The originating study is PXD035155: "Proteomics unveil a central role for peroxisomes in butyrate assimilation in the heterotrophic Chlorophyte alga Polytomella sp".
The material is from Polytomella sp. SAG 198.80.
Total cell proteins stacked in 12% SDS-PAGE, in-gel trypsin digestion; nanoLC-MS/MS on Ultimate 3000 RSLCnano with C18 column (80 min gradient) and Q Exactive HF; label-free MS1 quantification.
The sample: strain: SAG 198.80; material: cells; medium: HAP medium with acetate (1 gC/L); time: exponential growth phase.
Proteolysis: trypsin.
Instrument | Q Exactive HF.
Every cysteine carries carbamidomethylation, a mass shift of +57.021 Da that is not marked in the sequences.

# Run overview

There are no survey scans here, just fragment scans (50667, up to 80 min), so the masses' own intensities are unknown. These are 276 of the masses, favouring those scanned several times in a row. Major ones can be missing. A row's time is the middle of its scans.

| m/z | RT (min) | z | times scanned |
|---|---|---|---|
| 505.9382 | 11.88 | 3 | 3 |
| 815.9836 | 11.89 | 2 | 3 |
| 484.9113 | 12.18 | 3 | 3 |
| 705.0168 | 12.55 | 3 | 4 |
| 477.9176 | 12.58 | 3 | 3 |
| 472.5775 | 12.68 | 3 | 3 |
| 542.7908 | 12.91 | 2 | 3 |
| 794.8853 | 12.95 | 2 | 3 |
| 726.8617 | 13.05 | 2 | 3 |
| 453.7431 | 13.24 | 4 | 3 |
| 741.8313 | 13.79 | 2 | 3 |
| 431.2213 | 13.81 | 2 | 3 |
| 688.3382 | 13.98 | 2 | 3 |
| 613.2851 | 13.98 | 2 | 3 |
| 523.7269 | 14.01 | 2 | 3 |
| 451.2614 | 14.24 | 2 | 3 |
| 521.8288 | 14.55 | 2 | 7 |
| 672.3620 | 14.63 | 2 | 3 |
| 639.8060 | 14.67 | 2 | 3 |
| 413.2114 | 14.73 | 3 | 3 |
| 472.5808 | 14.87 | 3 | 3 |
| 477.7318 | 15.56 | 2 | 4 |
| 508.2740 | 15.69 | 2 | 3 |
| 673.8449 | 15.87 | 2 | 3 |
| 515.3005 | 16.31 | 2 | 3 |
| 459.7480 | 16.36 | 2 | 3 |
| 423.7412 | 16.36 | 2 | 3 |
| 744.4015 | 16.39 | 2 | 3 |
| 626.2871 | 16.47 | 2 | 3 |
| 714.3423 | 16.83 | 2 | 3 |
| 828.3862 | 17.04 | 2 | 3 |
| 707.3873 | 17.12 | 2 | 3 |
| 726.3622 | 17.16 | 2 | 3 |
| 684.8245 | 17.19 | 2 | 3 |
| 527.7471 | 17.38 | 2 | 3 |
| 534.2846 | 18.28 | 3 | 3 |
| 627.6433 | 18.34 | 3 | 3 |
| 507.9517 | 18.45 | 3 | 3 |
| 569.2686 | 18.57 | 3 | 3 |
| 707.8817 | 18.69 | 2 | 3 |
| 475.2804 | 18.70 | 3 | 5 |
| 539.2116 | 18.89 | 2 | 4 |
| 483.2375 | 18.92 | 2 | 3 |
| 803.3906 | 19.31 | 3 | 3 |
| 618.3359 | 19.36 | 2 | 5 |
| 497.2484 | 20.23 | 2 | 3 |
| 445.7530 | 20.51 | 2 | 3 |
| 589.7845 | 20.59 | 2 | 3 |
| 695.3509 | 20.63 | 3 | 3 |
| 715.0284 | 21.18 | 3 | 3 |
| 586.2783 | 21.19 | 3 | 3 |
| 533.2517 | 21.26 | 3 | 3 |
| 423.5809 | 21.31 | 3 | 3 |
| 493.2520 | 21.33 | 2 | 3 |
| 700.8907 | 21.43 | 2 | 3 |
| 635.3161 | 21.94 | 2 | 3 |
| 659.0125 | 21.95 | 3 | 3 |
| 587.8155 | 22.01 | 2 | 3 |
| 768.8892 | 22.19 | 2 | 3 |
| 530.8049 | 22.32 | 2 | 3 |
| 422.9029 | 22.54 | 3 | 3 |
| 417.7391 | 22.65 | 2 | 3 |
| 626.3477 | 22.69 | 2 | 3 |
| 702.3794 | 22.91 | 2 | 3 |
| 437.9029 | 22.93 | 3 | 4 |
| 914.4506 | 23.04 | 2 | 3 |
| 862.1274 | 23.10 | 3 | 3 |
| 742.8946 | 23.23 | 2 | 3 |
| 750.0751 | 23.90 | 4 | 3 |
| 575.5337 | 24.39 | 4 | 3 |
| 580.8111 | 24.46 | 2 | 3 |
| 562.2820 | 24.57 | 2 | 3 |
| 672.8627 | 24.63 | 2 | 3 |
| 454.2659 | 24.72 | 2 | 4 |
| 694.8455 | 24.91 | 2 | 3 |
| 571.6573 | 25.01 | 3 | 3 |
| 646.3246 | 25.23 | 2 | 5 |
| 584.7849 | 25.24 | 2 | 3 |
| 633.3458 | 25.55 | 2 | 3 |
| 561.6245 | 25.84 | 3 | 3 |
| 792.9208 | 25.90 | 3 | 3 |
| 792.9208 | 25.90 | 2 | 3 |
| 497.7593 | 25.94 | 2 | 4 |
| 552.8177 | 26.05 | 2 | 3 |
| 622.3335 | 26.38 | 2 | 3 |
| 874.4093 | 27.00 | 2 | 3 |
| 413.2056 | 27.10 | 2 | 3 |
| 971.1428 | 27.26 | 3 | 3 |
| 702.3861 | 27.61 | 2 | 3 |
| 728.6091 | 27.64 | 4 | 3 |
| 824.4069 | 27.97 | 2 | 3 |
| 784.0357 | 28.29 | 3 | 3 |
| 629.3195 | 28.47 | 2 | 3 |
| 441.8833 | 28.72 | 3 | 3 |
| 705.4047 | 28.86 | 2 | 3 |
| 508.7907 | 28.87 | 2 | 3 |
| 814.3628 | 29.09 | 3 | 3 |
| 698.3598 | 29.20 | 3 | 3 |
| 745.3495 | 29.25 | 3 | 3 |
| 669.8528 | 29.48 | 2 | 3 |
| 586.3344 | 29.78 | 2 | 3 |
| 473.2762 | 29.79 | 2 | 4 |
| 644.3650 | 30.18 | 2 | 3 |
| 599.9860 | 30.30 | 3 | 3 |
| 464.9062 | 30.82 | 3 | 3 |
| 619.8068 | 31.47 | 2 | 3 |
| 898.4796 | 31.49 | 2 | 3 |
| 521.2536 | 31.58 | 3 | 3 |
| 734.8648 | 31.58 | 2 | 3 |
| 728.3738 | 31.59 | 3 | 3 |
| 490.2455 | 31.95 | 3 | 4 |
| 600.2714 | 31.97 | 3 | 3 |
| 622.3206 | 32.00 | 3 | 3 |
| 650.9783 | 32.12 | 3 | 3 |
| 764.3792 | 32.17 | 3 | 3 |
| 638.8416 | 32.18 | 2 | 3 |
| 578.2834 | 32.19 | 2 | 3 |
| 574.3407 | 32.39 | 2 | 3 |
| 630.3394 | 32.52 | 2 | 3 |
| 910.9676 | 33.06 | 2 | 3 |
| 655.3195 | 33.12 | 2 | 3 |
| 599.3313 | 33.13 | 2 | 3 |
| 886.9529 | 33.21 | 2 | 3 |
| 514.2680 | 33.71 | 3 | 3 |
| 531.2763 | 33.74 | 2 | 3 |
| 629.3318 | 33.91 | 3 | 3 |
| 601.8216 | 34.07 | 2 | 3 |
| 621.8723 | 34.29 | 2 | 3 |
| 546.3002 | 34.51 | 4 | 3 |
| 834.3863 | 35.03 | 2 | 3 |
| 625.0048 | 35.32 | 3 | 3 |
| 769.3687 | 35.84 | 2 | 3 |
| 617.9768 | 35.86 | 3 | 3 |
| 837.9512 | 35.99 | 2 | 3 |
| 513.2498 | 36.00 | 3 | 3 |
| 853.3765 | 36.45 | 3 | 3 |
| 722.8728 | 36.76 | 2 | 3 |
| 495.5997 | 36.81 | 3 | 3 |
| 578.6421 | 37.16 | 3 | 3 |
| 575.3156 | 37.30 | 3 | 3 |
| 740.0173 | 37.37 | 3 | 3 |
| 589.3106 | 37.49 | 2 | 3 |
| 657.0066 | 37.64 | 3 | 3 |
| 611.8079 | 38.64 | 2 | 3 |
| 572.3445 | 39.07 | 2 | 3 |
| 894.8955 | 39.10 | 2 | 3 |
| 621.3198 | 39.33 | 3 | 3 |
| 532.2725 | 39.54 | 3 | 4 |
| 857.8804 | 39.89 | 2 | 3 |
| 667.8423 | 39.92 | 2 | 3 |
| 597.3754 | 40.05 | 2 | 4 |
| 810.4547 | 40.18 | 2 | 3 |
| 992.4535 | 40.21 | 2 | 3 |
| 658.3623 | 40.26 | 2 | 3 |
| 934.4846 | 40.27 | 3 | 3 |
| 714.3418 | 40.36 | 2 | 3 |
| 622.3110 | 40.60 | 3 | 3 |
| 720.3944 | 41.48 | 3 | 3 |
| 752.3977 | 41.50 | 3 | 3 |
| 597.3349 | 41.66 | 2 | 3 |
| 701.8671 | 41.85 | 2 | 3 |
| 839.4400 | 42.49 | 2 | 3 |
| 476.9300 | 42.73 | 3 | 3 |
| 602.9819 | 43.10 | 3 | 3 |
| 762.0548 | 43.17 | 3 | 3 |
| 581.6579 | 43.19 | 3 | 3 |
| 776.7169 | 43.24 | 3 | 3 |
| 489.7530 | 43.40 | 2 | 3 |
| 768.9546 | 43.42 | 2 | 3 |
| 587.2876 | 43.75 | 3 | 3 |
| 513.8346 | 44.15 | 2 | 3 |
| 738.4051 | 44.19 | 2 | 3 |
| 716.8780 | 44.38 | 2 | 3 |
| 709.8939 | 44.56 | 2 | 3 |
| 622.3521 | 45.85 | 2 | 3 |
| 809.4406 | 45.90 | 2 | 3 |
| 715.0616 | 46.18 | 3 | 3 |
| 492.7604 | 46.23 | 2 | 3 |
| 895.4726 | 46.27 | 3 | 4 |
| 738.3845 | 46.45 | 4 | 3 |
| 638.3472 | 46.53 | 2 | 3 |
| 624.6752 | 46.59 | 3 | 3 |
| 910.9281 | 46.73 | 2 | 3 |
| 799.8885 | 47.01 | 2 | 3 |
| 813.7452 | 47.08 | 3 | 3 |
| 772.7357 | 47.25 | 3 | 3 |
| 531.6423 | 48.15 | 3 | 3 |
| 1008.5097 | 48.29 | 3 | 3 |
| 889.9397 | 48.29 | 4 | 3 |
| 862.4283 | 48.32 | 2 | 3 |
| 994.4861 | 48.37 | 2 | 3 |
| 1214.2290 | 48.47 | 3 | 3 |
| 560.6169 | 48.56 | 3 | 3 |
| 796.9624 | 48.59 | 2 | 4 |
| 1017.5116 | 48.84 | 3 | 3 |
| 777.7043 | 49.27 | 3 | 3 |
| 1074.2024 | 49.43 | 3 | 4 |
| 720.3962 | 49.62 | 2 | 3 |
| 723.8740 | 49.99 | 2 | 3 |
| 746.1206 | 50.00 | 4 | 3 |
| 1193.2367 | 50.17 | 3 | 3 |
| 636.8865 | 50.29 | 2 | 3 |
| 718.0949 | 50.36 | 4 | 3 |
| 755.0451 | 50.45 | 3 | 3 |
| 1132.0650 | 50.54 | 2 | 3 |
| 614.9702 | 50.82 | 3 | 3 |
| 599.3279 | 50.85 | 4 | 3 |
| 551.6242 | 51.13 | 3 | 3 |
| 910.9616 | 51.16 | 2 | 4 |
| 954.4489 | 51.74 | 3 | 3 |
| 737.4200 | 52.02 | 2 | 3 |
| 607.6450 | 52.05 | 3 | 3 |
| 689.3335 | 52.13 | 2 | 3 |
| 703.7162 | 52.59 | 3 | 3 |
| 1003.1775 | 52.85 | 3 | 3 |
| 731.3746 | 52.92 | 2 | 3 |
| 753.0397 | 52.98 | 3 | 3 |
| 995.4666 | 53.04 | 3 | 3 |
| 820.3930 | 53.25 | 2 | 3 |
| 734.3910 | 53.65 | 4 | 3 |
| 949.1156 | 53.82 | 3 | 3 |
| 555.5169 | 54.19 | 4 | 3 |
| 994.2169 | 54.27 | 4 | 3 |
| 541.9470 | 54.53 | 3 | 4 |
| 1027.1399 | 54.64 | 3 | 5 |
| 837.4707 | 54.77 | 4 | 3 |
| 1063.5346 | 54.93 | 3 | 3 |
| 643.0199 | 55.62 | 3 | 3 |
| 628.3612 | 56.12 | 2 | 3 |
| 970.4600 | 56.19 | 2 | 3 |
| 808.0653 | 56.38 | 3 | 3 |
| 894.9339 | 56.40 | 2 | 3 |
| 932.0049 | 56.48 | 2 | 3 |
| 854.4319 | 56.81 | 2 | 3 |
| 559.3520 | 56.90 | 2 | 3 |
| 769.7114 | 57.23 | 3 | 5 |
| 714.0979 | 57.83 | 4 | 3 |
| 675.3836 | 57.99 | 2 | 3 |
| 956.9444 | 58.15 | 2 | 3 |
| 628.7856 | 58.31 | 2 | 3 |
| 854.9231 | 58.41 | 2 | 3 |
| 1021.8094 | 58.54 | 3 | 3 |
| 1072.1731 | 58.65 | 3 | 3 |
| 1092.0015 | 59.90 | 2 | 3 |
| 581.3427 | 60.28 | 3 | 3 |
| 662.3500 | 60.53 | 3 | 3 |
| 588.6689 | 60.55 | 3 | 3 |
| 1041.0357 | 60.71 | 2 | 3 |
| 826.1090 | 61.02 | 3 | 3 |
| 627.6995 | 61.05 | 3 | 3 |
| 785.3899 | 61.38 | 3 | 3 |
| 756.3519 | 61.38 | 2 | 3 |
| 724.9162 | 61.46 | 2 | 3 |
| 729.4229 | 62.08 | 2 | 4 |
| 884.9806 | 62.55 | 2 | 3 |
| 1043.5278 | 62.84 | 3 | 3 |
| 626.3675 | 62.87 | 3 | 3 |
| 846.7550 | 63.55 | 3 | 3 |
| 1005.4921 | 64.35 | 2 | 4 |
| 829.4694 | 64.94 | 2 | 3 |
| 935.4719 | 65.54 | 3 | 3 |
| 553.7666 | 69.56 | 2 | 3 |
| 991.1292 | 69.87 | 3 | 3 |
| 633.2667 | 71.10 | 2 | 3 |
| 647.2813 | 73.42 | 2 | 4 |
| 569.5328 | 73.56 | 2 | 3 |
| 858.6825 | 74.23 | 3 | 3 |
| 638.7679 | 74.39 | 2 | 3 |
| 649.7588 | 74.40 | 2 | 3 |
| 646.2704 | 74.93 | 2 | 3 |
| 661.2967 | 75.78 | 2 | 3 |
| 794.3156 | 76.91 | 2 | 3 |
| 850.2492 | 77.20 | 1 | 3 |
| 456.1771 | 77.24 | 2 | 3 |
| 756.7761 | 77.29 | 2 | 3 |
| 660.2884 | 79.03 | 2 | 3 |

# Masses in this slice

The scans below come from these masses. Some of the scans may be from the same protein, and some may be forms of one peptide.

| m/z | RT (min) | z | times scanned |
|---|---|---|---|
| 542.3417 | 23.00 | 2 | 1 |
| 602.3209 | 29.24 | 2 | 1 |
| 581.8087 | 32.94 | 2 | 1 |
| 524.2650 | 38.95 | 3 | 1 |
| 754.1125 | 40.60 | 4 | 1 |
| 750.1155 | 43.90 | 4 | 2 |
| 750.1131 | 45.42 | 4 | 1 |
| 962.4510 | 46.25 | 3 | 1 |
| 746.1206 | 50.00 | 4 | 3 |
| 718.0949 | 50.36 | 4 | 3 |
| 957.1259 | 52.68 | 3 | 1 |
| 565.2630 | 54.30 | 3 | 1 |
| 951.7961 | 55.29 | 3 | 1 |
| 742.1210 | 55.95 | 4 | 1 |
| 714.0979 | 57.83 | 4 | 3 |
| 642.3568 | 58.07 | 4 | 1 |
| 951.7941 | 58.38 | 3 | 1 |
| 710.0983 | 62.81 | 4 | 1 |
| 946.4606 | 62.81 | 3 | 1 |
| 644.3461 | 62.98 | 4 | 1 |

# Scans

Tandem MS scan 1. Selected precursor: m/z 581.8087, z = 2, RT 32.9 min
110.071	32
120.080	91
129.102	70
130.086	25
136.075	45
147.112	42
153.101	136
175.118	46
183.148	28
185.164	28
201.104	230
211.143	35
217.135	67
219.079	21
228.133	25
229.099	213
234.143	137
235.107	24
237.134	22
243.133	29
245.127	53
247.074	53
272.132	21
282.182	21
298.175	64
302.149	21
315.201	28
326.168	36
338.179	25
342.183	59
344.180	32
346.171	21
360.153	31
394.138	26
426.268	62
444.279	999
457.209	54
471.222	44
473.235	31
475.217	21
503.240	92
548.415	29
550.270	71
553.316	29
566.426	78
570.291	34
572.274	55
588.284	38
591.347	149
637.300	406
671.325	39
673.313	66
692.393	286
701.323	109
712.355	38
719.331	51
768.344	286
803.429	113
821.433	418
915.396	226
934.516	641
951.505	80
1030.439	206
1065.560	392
Marked peaks:
y1	147.112
y2	234.143
y4	444.279
y5	591.347
y6	692.393
y7	821.433
y8	934.516
y9	1065.560
b2	229.099
b3	342.183
b4	471.222
b5	572.274
b6	719.331
y1-H2O	129.102
y1-NH3	130.086
y4-H2O	426.268
y7-H2O	803.429
b6-H2O	701.323
a2	201.104
internal PL-CO	183.148
internal PL	211.143
internal IE	243.133
internal FP	245.127
internal PLS	298.175
internal IET-H2O	326.168
internal IET	344.180
internal TFP	346.171
internal MIET	475.217
imm. F	120.080
Peptide call: PMIETFPLSK
Reliability: 99%

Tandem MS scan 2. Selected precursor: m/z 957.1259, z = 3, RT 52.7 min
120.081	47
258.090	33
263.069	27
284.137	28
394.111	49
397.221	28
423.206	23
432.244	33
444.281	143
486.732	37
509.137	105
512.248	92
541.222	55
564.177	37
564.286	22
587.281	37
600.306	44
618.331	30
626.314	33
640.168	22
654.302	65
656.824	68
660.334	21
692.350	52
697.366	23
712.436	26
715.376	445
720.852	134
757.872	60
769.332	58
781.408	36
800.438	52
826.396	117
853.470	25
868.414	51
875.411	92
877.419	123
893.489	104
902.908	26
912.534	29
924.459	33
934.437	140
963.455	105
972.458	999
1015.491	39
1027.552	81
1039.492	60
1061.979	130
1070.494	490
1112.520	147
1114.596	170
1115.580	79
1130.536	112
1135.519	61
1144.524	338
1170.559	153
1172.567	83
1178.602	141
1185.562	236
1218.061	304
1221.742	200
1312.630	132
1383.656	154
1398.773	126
Marked peaks:
y4	444.281
y10	1178.602
y14²⁺	800.438
y20²⁺	1115.580
b2	263.069
b3	394.111
b4	509.137
b5	640.168
imm. F	120.081
Peptide call: DM[Oxidation]MDMLEFAGLHGVKPM[Oxidation]IETFPLSK
Reliability: 30%
Other possibilities: DMM[Oxidation]DMLEFAGLHGVKPM[Oxidation]IETFPLSK, probability 5%; anything else, probability 65%
Localization is not certain.

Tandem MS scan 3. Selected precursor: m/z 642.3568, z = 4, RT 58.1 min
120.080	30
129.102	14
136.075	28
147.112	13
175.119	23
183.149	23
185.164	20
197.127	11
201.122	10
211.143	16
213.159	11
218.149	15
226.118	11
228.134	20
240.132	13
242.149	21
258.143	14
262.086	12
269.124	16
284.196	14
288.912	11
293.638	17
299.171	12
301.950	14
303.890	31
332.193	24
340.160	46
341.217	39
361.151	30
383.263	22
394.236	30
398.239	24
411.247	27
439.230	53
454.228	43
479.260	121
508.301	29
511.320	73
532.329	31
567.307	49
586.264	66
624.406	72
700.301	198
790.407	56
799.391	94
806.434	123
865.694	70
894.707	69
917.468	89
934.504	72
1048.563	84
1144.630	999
Marked peaks:
y1	147.112
y3	332.193
y4	479.260
y4²⁺	240.132
y7	806.434
y10	1144.630
b2	213.159
b3	341.217
b5	511.320
b6	624.406
y1-H2O	129.102
y2-NH3	258.143
y8-NH3	917.468
a2	185.164
internal IP-CO	183.149
internal VP	197.127
internal IP	211.143
internal VQ	228.134
internal QI	242.149
internal M[Oxidation]N	262.086
internal PGGG	269.124
internal IGI	284.196
internal QIG	299.171
internal PGGGA	340.160
internal VM[Oxidation]N	361.151
internal VQIG	398.239
internal PGGGAV	439.230
internal PLQD	454.228
internal PLQDL	567.307
imm. F	120.080
Peptide call: LVQIGIPGGGAVM[Oxidation]NVPLQDLVFGQK
Reliability: 90%

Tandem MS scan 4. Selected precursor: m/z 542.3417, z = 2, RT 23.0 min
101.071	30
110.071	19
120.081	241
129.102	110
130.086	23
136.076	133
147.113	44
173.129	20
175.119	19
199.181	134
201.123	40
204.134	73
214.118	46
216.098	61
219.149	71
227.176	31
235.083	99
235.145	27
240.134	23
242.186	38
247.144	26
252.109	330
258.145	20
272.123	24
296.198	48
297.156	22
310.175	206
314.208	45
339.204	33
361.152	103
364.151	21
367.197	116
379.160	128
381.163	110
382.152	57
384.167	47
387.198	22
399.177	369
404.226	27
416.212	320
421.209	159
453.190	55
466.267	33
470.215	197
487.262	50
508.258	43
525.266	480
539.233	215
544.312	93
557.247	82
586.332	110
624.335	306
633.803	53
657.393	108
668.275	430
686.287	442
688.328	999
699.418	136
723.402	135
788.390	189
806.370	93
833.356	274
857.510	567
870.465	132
Marked peaks:
y1	147.113
y2	204.134
y4	416.212
y5	544.312
y6	657.393
y8	857.510
b2	227.176
b3	314.208
y1-H2O	129.102
y1-NH3	130.086
b3-H2O	296.198
a2	199.181
Peptide call: LLSLLKPDGK
Reliability: 99%
Another precursor seems to contribute: GGVFVGTVYGK, charge 2, m/z 542.29; its peaks: b3 214.118, y3 367.197, y4 466.267, y6 624.335, y7 723.402

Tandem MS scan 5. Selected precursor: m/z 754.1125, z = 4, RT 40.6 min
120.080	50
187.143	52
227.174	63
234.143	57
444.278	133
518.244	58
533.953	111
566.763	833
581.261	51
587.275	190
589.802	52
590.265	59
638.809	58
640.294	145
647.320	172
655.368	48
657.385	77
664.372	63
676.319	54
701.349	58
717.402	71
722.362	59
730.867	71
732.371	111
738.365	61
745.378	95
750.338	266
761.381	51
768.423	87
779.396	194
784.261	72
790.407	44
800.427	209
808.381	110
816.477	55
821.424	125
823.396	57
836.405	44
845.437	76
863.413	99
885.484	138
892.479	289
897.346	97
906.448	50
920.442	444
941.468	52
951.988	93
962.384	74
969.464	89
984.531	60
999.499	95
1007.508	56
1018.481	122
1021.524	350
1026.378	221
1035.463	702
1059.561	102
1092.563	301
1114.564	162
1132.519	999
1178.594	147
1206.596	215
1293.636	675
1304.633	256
Marked peaks:
y2	234.143
y4	444.278
y7	821.424
y10	1178.594
y10²⁺	589.802
y14²⁺	800.427
y14³⁺	533.953
y16²⁺	885.484
b6	784.261
b7	897.346
b8	1026.378
y14-CH4SO²⁺	768.423
imm. F	120.080
Peptide call: KDMM[Dioxidation]DMLEFAGLHGVKPM[Oxidation]IETFPLSK
Reliability: 15%
Other possibilities: KDM[Dioxidation]MDMLEFAGLHGVKPM[Oxidation]IETFPLSK, probability 15%; KDMMDM[Dioxidation]LEFAGLHGVKPM[Oxidation]IETFPLSK, probability 10%; anything else, probability 60%
Localization is not certain.

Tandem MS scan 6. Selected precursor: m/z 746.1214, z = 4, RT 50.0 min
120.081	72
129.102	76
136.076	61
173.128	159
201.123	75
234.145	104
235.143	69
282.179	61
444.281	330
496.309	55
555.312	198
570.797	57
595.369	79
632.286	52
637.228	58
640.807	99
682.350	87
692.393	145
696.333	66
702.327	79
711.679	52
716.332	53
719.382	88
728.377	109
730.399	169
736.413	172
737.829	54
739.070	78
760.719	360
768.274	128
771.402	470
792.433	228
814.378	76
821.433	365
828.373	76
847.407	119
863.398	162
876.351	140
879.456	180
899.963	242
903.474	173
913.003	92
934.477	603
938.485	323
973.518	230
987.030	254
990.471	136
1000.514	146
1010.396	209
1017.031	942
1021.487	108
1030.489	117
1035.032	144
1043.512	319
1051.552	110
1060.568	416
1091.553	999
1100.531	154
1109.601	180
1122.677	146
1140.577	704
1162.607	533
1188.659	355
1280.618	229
Marked peaks:
y2	234.145
y4	444.281
y6	692.393
y7	821.433
y10	1162.607
y14²⁺	792.433
y17²⁺	913.003
b5	637.228
b6	768.274
b8	1010.396
y1-H2O	129.102
imm. F	120.081
Peptide call: KDM[Oxidation]MDMLEFAGLHGVKPMIETFPLSK
Reliability: 45%
Other possibilities: KDMM[Oxidation]DMLEFAGLHGVKPMIETFPLSK, probability 40%; KDMMDM[Oxidation]LEFAGLHGVKPMIETFPLSK, probability 5%
Localization is not certain.

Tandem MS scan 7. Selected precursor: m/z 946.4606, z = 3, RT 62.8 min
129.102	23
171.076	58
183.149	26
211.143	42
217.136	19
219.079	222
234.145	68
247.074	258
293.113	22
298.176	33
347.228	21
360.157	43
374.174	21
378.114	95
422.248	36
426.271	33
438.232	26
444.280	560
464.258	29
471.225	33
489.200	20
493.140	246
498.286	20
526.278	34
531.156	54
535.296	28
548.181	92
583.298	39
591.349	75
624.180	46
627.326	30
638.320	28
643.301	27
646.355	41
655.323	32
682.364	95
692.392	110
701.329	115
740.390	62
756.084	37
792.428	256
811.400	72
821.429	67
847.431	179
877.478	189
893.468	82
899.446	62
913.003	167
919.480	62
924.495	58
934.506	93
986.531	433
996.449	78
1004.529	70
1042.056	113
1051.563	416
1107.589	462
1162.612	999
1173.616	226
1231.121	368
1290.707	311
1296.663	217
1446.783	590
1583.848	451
Against scan 1, this peptide measures about 1674.76 Da heavier. The peaks in common include that scan's y2, y4, y5, y6, y7 and y8.
Marked peaks:
y2	234.145
y3	347.228
y4	444.280
y5	591.349
y6	692.392
y7	821.429
y8	934.506
y10	1162.612
y11	1290.707
y13	1446.783
y14	1583.848
y14²⁺	792.428
y16²⁺	877.478
y17²⁺	913.003
y18²⁺	986.531
y20²⁺	1107.589
b2	247.074
b3	378.114
b4	493.140
b5	624.180
y1-H2O	129.102
y4-H2O	426.271
y19-H2O²⁺	1042.056
a2	219.079
internal PL-CO	183.149
internal PL	211.143
internal PLS	298.176
internal DML	360.157
internal MLE	374.174
internal HGVK	422.248
internal PMIE	471.225
internal DMLE	489.200
Peptide call: DMMDMLEFAGLHGVKPMIETFPLSK
Reliability: 99%

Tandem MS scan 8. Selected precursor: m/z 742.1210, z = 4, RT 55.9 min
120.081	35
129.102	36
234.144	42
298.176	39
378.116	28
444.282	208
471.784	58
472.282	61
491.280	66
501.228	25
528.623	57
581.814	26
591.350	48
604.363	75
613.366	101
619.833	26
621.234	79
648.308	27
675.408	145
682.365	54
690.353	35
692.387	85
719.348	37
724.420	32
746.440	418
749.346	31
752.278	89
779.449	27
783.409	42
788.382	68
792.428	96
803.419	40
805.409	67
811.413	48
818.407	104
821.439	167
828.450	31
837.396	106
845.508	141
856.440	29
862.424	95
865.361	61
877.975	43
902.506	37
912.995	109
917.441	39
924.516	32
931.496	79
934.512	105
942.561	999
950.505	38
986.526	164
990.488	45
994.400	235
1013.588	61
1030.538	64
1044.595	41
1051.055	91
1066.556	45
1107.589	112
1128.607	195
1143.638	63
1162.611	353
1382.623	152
Compared with scan 7, this peptide measures about 128.09 Da heavier. Shared peaks include scan 7's y6, y7, y8, y10, y14²⁺, y17²⁺, y18²⁺ and y20²⁺. Moved by the same mass: scan 7's b4 to 621.234 (b5 here), b5 to 752.278 (b6 here).
Marked peaks:
y2	234.144
y4	444.282
y5	591.350
y6	692.387
y7	821.439
y8	934.512
y10	1162.611
y10²⁺	581.814
y14²⁺	792.428
y14³⁺	528.623
y17²⁺	912.995
y18²⁺	986.526
y19²⁺	1051.055
y20²⁺	1107.589
b5	621.234
b6	752.278
b7	865.361
b8	994.400
b12	1382.623
y1-H2O	129.102
y7-H2O	803.419
internal PLS	298.176
internal DMM	378.116
imm. F	120.081
Peptide call: KDMMDMLEFAGLHGVKPMIETFPLSK
Reliability: 99%

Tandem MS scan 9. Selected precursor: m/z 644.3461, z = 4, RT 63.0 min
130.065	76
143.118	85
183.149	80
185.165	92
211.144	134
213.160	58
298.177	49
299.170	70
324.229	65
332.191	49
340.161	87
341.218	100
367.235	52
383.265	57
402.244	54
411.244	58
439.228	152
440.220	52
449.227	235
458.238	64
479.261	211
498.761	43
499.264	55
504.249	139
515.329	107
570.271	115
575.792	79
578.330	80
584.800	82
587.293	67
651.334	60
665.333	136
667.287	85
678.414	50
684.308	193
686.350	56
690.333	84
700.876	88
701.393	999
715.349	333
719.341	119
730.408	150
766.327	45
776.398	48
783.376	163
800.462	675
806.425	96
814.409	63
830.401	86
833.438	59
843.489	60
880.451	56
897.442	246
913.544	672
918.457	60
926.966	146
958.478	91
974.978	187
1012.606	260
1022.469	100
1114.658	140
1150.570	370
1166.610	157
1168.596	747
Marked peaks:
y3	332.191
y4	479.261
y5	578.330
y7	830.401
y10	1168.596
y10²⁺	584.800
b2	213.160
b3	341.218
y10-H2O²⁺	575.792
y18-H2O²⁺	918.457
a2	185.165
internal QIG	299.170
internal PGGGA	340.161
internal PGGGAV	439.228
Peptide call: LVQIGIPGGGAVMNVPLQDLVFGQK + an aluminium ion in place of three protons (+23.958 Da) (site open)
Reliability: 40%
Other possibilities: anything else, probability 60%

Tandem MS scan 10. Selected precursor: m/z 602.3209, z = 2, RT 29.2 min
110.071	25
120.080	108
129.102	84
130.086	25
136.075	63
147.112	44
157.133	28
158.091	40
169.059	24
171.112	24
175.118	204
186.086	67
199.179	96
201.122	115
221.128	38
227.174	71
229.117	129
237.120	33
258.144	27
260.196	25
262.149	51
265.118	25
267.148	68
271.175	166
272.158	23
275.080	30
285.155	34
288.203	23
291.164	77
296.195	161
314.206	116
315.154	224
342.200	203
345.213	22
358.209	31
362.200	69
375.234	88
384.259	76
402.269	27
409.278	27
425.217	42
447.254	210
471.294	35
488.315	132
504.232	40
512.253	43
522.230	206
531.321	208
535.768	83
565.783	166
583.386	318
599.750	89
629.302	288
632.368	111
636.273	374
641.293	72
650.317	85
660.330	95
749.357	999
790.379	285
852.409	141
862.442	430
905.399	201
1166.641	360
Marked peaks:
y1	147.112
y3	291.164
y4	362.200
y5	522.230
y6	636.273
y7	749.357
y8	862.442
b2	229.117
b3	342.200
y1-H2O	129.102
y1-NH3	130.086
a2	201.122
a3	314.206
Peptide call: LDLILNCASGK
Reliability: 99%

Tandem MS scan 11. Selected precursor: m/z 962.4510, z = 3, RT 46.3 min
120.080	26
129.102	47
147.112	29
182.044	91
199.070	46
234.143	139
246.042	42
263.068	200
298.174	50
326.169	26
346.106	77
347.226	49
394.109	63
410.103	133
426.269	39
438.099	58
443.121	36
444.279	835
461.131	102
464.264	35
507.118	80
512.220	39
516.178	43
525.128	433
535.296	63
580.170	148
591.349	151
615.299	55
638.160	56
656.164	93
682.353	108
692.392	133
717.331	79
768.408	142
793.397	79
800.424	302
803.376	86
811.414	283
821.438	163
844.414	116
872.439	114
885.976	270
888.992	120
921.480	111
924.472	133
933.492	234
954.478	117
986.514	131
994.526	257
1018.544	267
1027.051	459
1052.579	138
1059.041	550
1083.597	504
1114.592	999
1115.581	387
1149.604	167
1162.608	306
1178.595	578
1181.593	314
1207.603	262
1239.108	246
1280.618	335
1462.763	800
Against scan 7, this peptide measures about 47.97 Da heavier. The peaks in common include that scan's y2, y3, y4, y5, y6 and y7.
Marked peaks:
y1	147.112
y2	234.143
y3	347.226
y4	444.279
y5	591.349
y6	692.392
y7	821.438
y10	1178.595
y13	1462.763
y14²⁺	800.424
y18²⁺	994.526
y19²⁺	1059.041
y20²⁺	1115.581
b3	410.103
b4	525.128
b5	656.164
y1-H2O	129.102
y4-H2O	426.269
y19-CH4SO²⁺	1027.051
y20-CH4SO²⁺	1083.597
b4-H2O	507.118
b5-H2O	638.160
internal PLS	298.174
imm. F	120.080
Peptide call: DMM[Dioxidation]DMLEFAGLHGVKPM[Oxidation]IETFPLSK
Reliability: 65%
Other possibilities: DM[Dioxidation]MDMLEFAGLHGVKPM[Oxidation]IETFPLSK, probability 20%
Localization is not certain.

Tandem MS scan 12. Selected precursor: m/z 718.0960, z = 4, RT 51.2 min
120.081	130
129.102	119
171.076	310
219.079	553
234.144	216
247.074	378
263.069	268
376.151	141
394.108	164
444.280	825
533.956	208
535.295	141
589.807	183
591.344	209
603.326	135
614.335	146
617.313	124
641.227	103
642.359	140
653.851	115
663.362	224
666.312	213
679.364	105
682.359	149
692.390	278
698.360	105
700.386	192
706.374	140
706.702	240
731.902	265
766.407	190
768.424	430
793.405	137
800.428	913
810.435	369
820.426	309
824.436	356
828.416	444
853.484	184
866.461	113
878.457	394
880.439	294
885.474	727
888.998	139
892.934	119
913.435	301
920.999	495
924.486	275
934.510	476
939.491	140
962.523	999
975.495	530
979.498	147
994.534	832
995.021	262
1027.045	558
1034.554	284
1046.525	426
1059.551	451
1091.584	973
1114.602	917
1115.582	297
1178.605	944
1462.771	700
Relative to scan 7, this peptide measures about 31.99 Da heavier. Shared peaks include scan 7's b2, y2, y4, y5, y6 and y8.
Marked peaks:
y2	234.144
y4	444.280
y5	591.344
y6	692.390
y8	934.510
y10	1178.605
y10²⁺	589.807
y11²⁺	653.851
y13	1462.771
y13²⁺	731.902
y14²⁺	800.428
y14³⁺	533.956
y16²⁺	885.474
y17²⁺	920.999
y17³⁺	614.335
y18²⁺	994.534
y18³⁺	663.362
y19³⁺	706.374
y20²⁺	1115.582
b2	247.074
b3	394.108
y1-H2O	129.102
y10-CH4SO	1114.602
y14-CH4SO²⁺	768.424
y16-CH4SO²⁺	853.484
y17-CH4SO²⁺	888.998
a2	219.079
internal M[Oxidation]D	263.069
imm. F	120.081
y19³⁺+i	706.702
Peptide call: DMM[Oxidation]DMLEFAGLHGVKPM[Oxidation]IETFPLSK
Reliability: 65%
Other possibilities: DM[Oxidation]MDMLEFAGLHGVKPM[Oxidation]IETFPLSK, probability 20%; DMMDM[Oxidation]LEFAGLHGVKPM[Oxidation]IETFPLSK, probability 10%
Localization is not certain.

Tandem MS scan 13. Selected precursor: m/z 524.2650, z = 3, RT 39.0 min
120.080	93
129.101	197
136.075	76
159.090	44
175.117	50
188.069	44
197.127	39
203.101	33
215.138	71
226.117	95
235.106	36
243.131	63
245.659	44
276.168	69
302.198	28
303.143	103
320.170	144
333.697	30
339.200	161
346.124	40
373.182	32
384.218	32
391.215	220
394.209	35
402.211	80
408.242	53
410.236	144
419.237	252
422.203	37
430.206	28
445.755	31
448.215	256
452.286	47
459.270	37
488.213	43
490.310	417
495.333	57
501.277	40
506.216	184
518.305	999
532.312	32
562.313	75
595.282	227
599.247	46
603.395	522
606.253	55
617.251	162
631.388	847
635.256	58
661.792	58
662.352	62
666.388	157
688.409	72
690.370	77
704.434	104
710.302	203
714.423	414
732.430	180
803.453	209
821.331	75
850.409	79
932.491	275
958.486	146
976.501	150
Marked peaks:
y3	448.215
y4	595.282
y5	710.302
b2	320.170
b3	419.237
b4	518.305
b5	631.388
b6	732.430
b8	976.501
y3-H2O	430.206
b2-NH3	303.143
b3-NH3	402.211
b4-NH3	501.277
b6-H2O	714.423
b8-H2O	958.486
a4	490.310
a5	603.395
internal LT-H2O	197.127
internal LT	215.138
internal FK	276.168
internal TED	346.124
internal DFKD	506.216
imm. F	120.080
imm. Y	136.075
imm. W	159.090
Peptide call: YRVVLTEDFKDW
Reliability: 99%

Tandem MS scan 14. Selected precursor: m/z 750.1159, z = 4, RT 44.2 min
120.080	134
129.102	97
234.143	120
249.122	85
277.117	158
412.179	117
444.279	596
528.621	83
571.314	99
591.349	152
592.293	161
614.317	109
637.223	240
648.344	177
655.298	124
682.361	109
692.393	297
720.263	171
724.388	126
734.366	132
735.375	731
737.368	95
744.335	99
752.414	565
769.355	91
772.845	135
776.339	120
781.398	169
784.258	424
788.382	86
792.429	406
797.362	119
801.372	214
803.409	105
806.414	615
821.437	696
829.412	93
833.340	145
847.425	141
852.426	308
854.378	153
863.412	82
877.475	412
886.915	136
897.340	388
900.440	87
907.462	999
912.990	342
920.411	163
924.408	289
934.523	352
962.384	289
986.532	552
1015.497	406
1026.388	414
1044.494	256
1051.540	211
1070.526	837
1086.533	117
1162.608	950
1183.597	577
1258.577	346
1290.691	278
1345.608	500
Marked peaks:
y2	234.143
y4	444.279
y5	591.349
y6	692.393
y7	821.437
y8	934.523
y10	1162.608
y11	1290.691
y14²⁺	792.429
y14³⁺	528.621
y16²⁺	877.475
y17²⁺	912.990
y18²⁺	986.532
b5	637.223
b6	784.258
b7	897.340
b8	1026.388
b13²⁺	776.339
b15²⁺	854.378
b20³⁺	769.355
y1-H2O	129.102
y7-H2O	803.409
b6-CH4SO	720.263
b8-CH4SO	962.384
internal TF	249.122
internal EF	277.117
imm. F	120.080
Peptide call: KDM[Oxidation]MDM[Oxidation]LEFAGLHGVKPMIETFPLSK
Reliability: 50%
Other possibilities: KDMM[Oxidation]DM[Oxidation]LEFAGLHGVKPMIETFPLSK, probability 35%; KDM[Oxidation]M[Oxidation]DMLEFAGLHGVKPMIETFPLSK, probability 10%
Localization is not certain.

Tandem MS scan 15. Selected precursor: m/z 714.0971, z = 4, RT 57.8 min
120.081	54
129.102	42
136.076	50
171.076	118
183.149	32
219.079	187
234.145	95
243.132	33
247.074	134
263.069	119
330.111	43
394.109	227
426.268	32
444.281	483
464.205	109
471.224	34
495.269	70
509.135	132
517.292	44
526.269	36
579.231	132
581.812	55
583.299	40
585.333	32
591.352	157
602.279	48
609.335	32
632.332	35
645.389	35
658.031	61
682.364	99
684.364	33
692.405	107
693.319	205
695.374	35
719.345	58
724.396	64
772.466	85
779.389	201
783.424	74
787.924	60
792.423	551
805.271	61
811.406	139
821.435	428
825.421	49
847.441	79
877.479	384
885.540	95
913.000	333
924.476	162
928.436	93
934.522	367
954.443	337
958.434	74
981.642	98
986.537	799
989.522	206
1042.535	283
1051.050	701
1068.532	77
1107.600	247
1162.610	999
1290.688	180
Relative to scan 7, the neutral mass is about 16.00 Da heavier. The peaks in common include that scan's y8, y10, y11, y14²⁺, y16²⁺, y17²⁺, y18²⁺ and y20²⁺. Shifted by that mass: scan 7's b3 to 394.109, b4 to 509.135.
Marked peaks:
y2	234.145
y4	444.281
y5	591.352
y6	692.405
y7	821.435
y8	934.522
y10	1162.610
y10²⁺	581.812
y11	1290.688
y14²⁺	792.423
y16²⁺	877.479
y16³⁺	585.333
y17²⁺	913.000
y18²⁺	986.537
y18³⁺	658.031
y19²⁺	1051.050
y20²⁺	1107.600
b2	247.074
b3	394.109
b4	509.135
y1-H2O	129.102
y4-H2O	426.268
y14-H2O²⁺	783.424
y19-NH3²⁺	1042.535
b3-CH4SO	330.111
a2	219.079
internal LE	243.132
internal M[Oxidation]D	263.069
internal PMIE	471.224
internal PMIETF	719.345
imm. F	120.081
Peptide call: DMM[Oxidation]DMLEFAGLHGVKPMIETFPLSK
Reliability: 80%
Other possibilities: DM[Oxidation]MDMLEFAGLHGVKPMIETFPLSK, probability 15%
Localization is not certain.

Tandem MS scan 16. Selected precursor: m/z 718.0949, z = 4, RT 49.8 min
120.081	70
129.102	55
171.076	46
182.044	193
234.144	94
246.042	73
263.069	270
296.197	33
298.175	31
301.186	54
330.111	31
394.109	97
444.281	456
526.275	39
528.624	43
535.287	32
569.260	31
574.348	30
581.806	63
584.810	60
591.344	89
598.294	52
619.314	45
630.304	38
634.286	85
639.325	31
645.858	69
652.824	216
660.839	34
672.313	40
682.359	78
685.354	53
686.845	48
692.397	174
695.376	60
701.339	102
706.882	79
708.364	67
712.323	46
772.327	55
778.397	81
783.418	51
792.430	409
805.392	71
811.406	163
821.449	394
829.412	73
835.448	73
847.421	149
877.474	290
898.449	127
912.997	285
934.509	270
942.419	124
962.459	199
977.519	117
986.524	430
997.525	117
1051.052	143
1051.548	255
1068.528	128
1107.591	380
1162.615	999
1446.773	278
Against scan 7, this peptide measures about 31.99 Da heavier. Shared peaks include scan 7's y6, y8, y10, y14²⁺, y16²⁺, y17²⁺, y18²⁺ and y20²⁺.
Marked peaks:
y2	234.144
y4	444.281
y5	591.344
y6	692.397
y7	821.449
y8	934.509
y10	1162.615
y10²⁺	581.806
y11²⁺	645.858
y14²⁺	792.430
y14³⁺	528.624
y16²⁺	877.474
y17²⁺	912.997
y18²⁺	986.524
y19²⁺	1051.052
y20²⁺	1107.591
b2	263.069
b3	394.109
y1-H2O	129.102
y14-H2O²⁺	783.418
y18-H2O²⁺	977.519
b3-CH4SO	330.111
internal PLS	298.175
imm. F	120.081
y19²⁺+i	1051.548
Peptide call: DM[Oxidation]MDM[Oxidation]LEFAGLHGVKPMIETFPLSK
Reliability: 90%
Other possibilities: DM[Oxidation]M[Oxidation]DMLEFAGLHGVKPMIETFPLSK, probability 5%
Localization is not certain.

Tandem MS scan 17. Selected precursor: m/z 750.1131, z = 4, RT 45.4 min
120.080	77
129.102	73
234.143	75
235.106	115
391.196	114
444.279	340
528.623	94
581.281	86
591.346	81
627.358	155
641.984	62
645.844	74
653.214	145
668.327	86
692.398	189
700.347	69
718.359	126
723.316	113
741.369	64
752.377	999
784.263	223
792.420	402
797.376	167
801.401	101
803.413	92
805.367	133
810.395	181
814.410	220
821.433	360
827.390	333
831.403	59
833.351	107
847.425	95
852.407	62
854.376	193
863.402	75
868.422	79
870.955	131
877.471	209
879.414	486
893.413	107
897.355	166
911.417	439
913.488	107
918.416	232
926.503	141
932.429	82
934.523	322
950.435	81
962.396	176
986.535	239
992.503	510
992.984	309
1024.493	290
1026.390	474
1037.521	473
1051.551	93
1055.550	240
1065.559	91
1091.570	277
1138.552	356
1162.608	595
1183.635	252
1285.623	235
Relative to scan 8, this peptide measures about 31.97 Da heavier. Recurring here: that scan's y5, y6, y7, y8, y10, y14²⁺, y14³⁺ and y18²⁺. Shifted by that mass: scan 8's b5 to 653.214, b6 to 784.263, b8 to 1026.390.
Marked peaks:
y2	234.143
y4	444.279
y5	591.346
y6	692.398
y7	821.433
y8	934.523
y9	1065.559
y10	1162.608
y14²⁺	792.420
y14³⁺	528.623
y16²⁺	877.471
y18²⁺	986.535
b5	653.214
b6	784.263
b7	897.355
b8	1026.390
b15²⁺	854.376
b16²⁺	918.416
y1-H2O	129.102
y7-H2O	803.413
b7-CH4SO	833.351
b8-CH4SO	962.396
imm. F	120.080
Peptide call: KDM[Oxidation]M[Oxidation]DMLEFAGLHGVKPMIETFPLSK
Reliability: 75%
Other possibilities: KDMM[Oxidation]DM[Oxidation]LEFAGLHGVKPMIETFPLSK, probability 15%; KDM[Oxidation]MDM[Oxidation]LEFAGLHGVKPMIETFPLSK, probability 10%
Localization is not certain.

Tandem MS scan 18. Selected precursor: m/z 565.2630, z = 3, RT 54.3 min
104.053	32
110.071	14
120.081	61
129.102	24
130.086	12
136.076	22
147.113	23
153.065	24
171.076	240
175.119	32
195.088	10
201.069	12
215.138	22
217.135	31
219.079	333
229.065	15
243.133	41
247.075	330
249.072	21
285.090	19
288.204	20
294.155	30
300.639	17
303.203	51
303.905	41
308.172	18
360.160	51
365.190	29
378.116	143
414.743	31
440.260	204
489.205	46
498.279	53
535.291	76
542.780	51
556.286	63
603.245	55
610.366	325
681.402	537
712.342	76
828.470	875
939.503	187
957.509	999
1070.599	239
Compared with scan 7, this peptide measures about 1143.59 Da lighter. Recurring here: that scan's b2 and b3. Moved by the same mass, divided by the ion's charge: that scan's y11 to 147.113 (y1 here), y14 to 440.260 (y4 here), y18²⁺ to 414.743 (y8²⁺ here).
Marked peaks:
y1	147.113
y3	303.203
y4	440.260
y6	610.366
y7	681.402
y8	828.470
y8²⁺	414.743
y9	957.509
y10	1070.599
b2	247.075
b3	378.116
y1-H2O	129.102
y1-NH3	130.086
y9-H2O	939.503
b2-H2O	229.065
a2	219.079
internal HG	195.088
internal LE-CO	215.138
internal LE	243.133
internal HGV	294.155
internal GLH	308.172
internal DML	360.160
internal GLHG	365.190
internal DMLE	489.205
imm. M	104.053
imm. H	110.071
imm. F	120.081
Peptide call: DMMDMLEFAGLHGVK
Reliability: 99%

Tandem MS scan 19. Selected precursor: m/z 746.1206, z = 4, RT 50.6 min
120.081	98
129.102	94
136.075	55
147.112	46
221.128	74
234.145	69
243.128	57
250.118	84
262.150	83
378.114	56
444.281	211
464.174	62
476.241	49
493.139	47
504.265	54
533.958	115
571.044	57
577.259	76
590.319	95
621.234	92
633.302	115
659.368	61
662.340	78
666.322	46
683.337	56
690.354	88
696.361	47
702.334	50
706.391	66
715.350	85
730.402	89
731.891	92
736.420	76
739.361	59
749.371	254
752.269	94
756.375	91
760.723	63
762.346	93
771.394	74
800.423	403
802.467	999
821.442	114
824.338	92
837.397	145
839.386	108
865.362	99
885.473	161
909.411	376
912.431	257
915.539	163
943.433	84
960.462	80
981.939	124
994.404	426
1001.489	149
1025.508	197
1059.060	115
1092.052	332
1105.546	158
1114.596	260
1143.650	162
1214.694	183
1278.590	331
Against scan 8, the neutral mass is about 16.00 Da heavier. Recurring here: scan 8's b5, b6, b7, b8, y2, y4 and y7. Shifted by that mass, divided by the ion's charge: that scan's y14²⁺ to 800.423, y14³⁺ to 533.958, y19²⁺ to 1059.060.
Marked peaks:
y1	147.112
y2	234.145
y4	444.281
y7	821.442
y13²⁺	731.891
y14²⁺	800.423
y14³⁺	533.958
y16²⁺	885.473
y19²⁺	1059.060
b5	621.234
b6	752.269
b7	865.362
b8	994.404
y1-H2O	129.102
internal DMM	378.114
internal DMMD	493.139
imm. F	120.081
Peptide call: KDMMDMLEFAGLHGVKPM[Oxidation]IETFPLSK
Reliability: 90%

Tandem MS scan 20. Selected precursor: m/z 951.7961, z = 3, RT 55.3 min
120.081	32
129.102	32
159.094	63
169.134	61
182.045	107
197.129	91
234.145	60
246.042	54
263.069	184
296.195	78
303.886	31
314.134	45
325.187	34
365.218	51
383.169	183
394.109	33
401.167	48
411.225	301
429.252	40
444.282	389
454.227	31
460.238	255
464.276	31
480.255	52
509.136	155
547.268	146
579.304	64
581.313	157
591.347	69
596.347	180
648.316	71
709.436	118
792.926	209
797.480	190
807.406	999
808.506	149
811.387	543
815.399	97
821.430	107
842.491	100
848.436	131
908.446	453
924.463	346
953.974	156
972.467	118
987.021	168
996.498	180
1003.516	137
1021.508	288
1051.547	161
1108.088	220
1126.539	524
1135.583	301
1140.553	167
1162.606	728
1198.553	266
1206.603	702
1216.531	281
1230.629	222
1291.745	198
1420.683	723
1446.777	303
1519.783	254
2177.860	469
Compared with scan 16, this peptide measures about 15.98 Da lighter. Recurring here: scan 16's b2, b3, y2, y4, y5, y7 and y10.
Marked peaks:
y2	234.145
y4	444.282
y5	591.347
y7	821.430
y7²⁺	411.225
y10	1162.606
y13	1446.777
y22²⁺	1230.629
b2	263.069
b3	394.109
b4	509.136
y1-H2O	129.102
imm. F	120.081
Peptide call: DM[Oxidation]MDMLEFAGLHGVKPMIETFPLSK
Reliability: 90%

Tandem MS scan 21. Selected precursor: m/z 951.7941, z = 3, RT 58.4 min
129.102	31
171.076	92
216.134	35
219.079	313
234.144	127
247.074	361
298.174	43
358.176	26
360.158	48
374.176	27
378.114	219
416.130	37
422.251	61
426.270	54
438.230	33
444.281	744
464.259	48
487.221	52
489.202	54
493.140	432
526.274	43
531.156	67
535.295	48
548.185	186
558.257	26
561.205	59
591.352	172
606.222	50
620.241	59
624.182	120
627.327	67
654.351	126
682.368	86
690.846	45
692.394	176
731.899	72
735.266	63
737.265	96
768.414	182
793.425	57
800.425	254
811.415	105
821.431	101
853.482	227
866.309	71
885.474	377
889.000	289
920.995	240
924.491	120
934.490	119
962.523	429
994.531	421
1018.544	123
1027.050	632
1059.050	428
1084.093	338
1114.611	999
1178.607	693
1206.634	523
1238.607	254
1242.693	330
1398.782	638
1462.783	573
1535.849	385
The same precursor as scan 20, but 3 min later. A modification may sit on another residue here, which would move the fragments between the two sites. Recurring here: scan 20's y2, y4, y5 and y7.
Marked peaks:
y2	234.144
y4	444.281
y5	591.352
y6	692.394
y7	821.431
y10	1178.607
y13	1462.783
y13²⁺	731.899
y14²⁺	800.425
y16²⁺	885.474
y17²⁺	920.995
y18²⁺	994.531
y19²⁺	1059.050
b2	247.074
b3	378.114
b4	493.140
b5	624.182
b6	737.265
b7	866.309
y1-H2O	129.102
y2-H2O	216.134
y4-H2O	426.270
y10-CH4SO	1114.611
y14-CH4SO	1535.849
y16-CH4SO²⁺	853.482
y17-CH4SO²⁺	889.000
y19-CH4SO²⁺	1027.050
a2	219.079
internal PLS	298.174
internal PM[Oxidation]I	358.176
internal DML	360.158
internal MLE	374.176
internal HGVK	422.251
internal PM[Oxidation]IE	487.221
internal DMLE	489.202
Peptide call: DMMDMLEFAGLHGVKPM[Oxidation]IETFPLSK
Reliability: 99%

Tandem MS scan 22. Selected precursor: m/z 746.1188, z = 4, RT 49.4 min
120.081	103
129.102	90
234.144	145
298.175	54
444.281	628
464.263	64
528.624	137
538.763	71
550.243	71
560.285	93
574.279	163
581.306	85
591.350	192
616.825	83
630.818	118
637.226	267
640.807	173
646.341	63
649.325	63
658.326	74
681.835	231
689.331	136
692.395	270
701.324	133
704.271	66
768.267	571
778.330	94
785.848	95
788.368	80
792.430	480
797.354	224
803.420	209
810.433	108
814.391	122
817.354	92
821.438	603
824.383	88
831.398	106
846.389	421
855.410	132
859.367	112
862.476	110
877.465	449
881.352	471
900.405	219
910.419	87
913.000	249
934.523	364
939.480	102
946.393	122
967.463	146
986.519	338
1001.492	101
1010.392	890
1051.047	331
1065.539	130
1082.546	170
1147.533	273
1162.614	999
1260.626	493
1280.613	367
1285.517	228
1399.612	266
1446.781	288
The same precursor as scan 19. A modification may sit on another residue here, which would move the fragments between the two sites. Shared peaks include that scan's y2, y4 and y7.
Marked peaks:
y2	234.144
y4	444.281
y5	591.350
y6	692.395
y7	821.438
y8	934.523
y10	1162.614
y13	1446.781
y14²⁺	792.430
y14³⁺	528.624
y17²⁺	913.000
y18²⁺	986.519
y19²⁺	1051.047
b5	637.226
b6	768.267
b7	881.352
b8	1010.392
b11	1285.517
b15²⁺	846.389
b16²⁺	910.419
y1-H2O	129.102
y7-H2O	803.420
b6-CH4SO	704.271
b7-CH4SO	817.354
b8-CH4SO	946.393
internal PLS	298.175
imm. F	120.081
Peptide call: KDM[Oxidation]MDMLEFAGLHGVKPMIETFPLSK
Reliability: 50%
Other possibilities: KDMM[Oxidation]DMLEFAGLHGVKPMIETFPLSK, probability 45%
Localization is not certain.

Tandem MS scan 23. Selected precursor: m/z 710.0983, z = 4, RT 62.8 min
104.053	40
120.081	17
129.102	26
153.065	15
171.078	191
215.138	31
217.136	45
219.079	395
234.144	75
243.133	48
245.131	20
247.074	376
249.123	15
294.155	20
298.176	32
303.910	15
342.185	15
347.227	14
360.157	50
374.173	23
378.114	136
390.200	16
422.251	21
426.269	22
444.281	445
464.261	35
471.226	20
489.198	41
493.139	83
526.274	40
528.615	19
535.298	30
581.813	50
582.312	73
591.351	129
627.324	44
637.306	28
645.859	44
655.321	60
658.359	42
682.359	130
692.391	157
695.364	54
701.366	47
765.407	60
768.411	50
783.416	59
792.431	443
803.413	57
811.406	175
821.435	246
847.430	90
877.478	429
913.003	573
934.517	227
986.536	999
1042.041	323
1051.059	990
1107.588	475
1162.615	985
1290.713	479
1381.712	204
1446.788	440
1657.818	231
Same neutral mass as scan 7, at another charge and at about the same time. The peaks in common include scan 7's y10, y11, y13, y14²⁺, y16²⁺, y17²⁺, y18²⁺ and y20²⁺.
Marked peaks:
y2	234.144
y3	347.227
y4	444.281
y5	591.351
y6	692.391
y7	821.435
y8	934.517
y10	1162.615
y10²⁺	581.813
y11	1290.713
y11²⁺	645.859
y13	1446.788
y14²⁺	792.431
y14³⁺	528.615
y16²⁺	877.478
y17²⁺	913.003
y18²⁺	986.536
y19²⁺	1051.059
y20²⁺	1107.588
b2	247.074
b3	378.114
b4	493.139
y1-H2O	129.102
y4-H2O	426.269
y14-H2O²⁺	783.416
y19-H2O²⁺	1042.041
a2	219.079
internal LE-CO	215.138
internal ML-CO	217.136
internal LE	243.133
internal ML	245.131
internal TF	249.123
internal HGV	294.155
internal PLS	298.176
internal PMI	342.185
internal DML	360.157
internal MLE	374.173
internal LEF	390.200
internal HGVK	422.251
internal PMIE	471.226
internal DMLE	489.198
imm. M	104.053
imm. F	120.081
y10²⁺+i	582.312
Peptide call: DMMDMLEFAGLHGVKPMIETFPLSK
Reliability: 99%

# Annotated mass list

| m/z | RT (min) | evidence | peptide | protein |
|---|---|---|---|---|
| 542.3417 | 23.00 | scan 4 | LLSLLKPDGK | Enoyl reductase (ER) domain-containing protein (A0A7S0VAU5) |
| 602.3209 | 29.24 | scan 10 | LDLILNCASGK | Enoyl reductase (ER) domain-containing protein (A0A7S0VAU5) |
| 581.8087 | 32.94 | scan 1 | PMIETFPLSK | Enoyl reductase (ER) domain-containing protein (A0A7S0VAU5) |
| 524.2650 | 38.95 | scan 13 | YRVVLTEDFKDW | Enoyl reductase (ER) domain-containing protein (A0A7S0VAU5) |
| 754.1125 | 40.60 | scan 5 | KDMM[Dioxidation]DMLEFAGLHGVKPM[Oxidation]IETFPLSK (only a guess) | Enoyl reductase (ER) domain-containing protein (A0A7S0VAU5), if the peptide is right |
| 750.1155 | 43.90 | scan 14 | KDM[Oxidation]MDM[Oxidation]LEFAGLHGVKPMIETFPLSK (site uncertain) | Enoyl reductase (ER) domain-containing protein (A0A7S0VAU5) |
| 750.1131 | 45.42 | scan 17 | KDM[Oxidation]M[Oxidation]DMLEFAGLHGVKPMIETFPLSK (site uncertain) | Enoyl reductase (ER) domain-containing protein (A0A7S0VAU5) |
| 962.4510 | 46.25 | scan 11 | DMM[Dioxidation]DMLEFAGLHGVKPM[Oxidation]IETFPLSK (site uncertain) | Enoyl reductase (ER) domain-containing protein (A0A7S0VAU5) |
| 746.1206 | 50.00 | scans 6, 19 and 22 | KDMMDMLEFAGLHGVKPM[Oxidation]IETFPLSK | Enoyl reductase (ER) domain-containing protein (A0A7S0VAU5) |
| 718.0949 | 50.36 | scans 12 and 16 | DM[Oxidation]MDM[Oxidation]LEFAGLHGVKPMIETFPLSK (site uncertain) | Enoyl reductase (ER) domain-containing protein (A0A7S0VAU5) |
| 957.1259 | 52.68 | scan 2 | DM[Oxidation]MDMLEFAGLHGVKPM[Oxidation]IETFPLSK (only a guess) | Enoyl reductase (ER) domain-containing protein (A0A7S0VAU5), if the peptide is right |
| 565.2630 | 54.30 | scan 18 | DMMDMLEFAGLHGVK | Enoyl reductase (ER) domain-containing protein (A0A7S0VAU5) |
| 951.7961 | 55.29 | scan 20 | DM[Oxidation]MDMLEFAGLHGVKPMIETFPLSK | Enoyl reductase (ER) domain-containing protein (A0A7S0VAU5) |
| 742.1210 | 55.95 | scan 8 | KDMMDMLEFAGLHGVKPMIETFPLSK | Enoyl reductase (ER) domain-containing protein (A0A7S0VAU5) |
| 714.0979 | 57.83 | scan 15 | DMM[Oxidation]DMLEFAGLHGVKPMIETFPLSK (site uncertain) | Enoyl reductase (ER) domain-containing protein (A0A7S0VAU5) |
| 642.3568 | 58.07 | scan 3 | LVQIGIPGGGAVM[Oxidation]NVPLQDLVFGQK | Enoyl reductase (ER) domain-containing protein (A0A7S0VAU5) |
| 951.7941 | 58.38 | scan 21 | DMMDMLEFAGLHGVKPM[Oxidation]IETFPLSK | Enoyl reductase (ER) domain-containing protein (A0A7S0VAU5) |
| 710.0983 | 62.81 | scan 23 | DMMDMLEFAGLHGVKPMIETFPLSK | Enoyl reductase (ER) domain-containing protein (A0A7S0VAU5) |
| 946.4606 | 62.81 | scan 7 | DMMDMLEFAGLHGVKPMIETFPLSK | Enoyl reductase (ER) domain-containing protein (A0A7S0VAU5) |
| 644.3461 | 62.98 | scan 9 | LVQIGIPGGGAVMNVPLQDLVFGQK and an aluminium ion in place of three protons (+23.958 Da), position not fixed by the fragments (only a guess) | Enoyl reductase (ER) domain-containing protein (A0A7S0VAU5), if the peptide is right |

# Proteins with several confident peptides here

- Scans 1, 3, 4, 6, 7, 8, 10, 11, 12, 13, 14, 15, 16, 17, 18, 19, 20, 21, 22 and 23: 8 peptides of Enoyl reductase (ER) domain-containing protein (PPAR00522_LOCUS15430, A0A7S0VAU5, Polytomella parva). These scans cover residues 313-323, 329-363, 374-399 and 414-425 of its 425 residues. Scans 2, 5 and 9 may belong here too.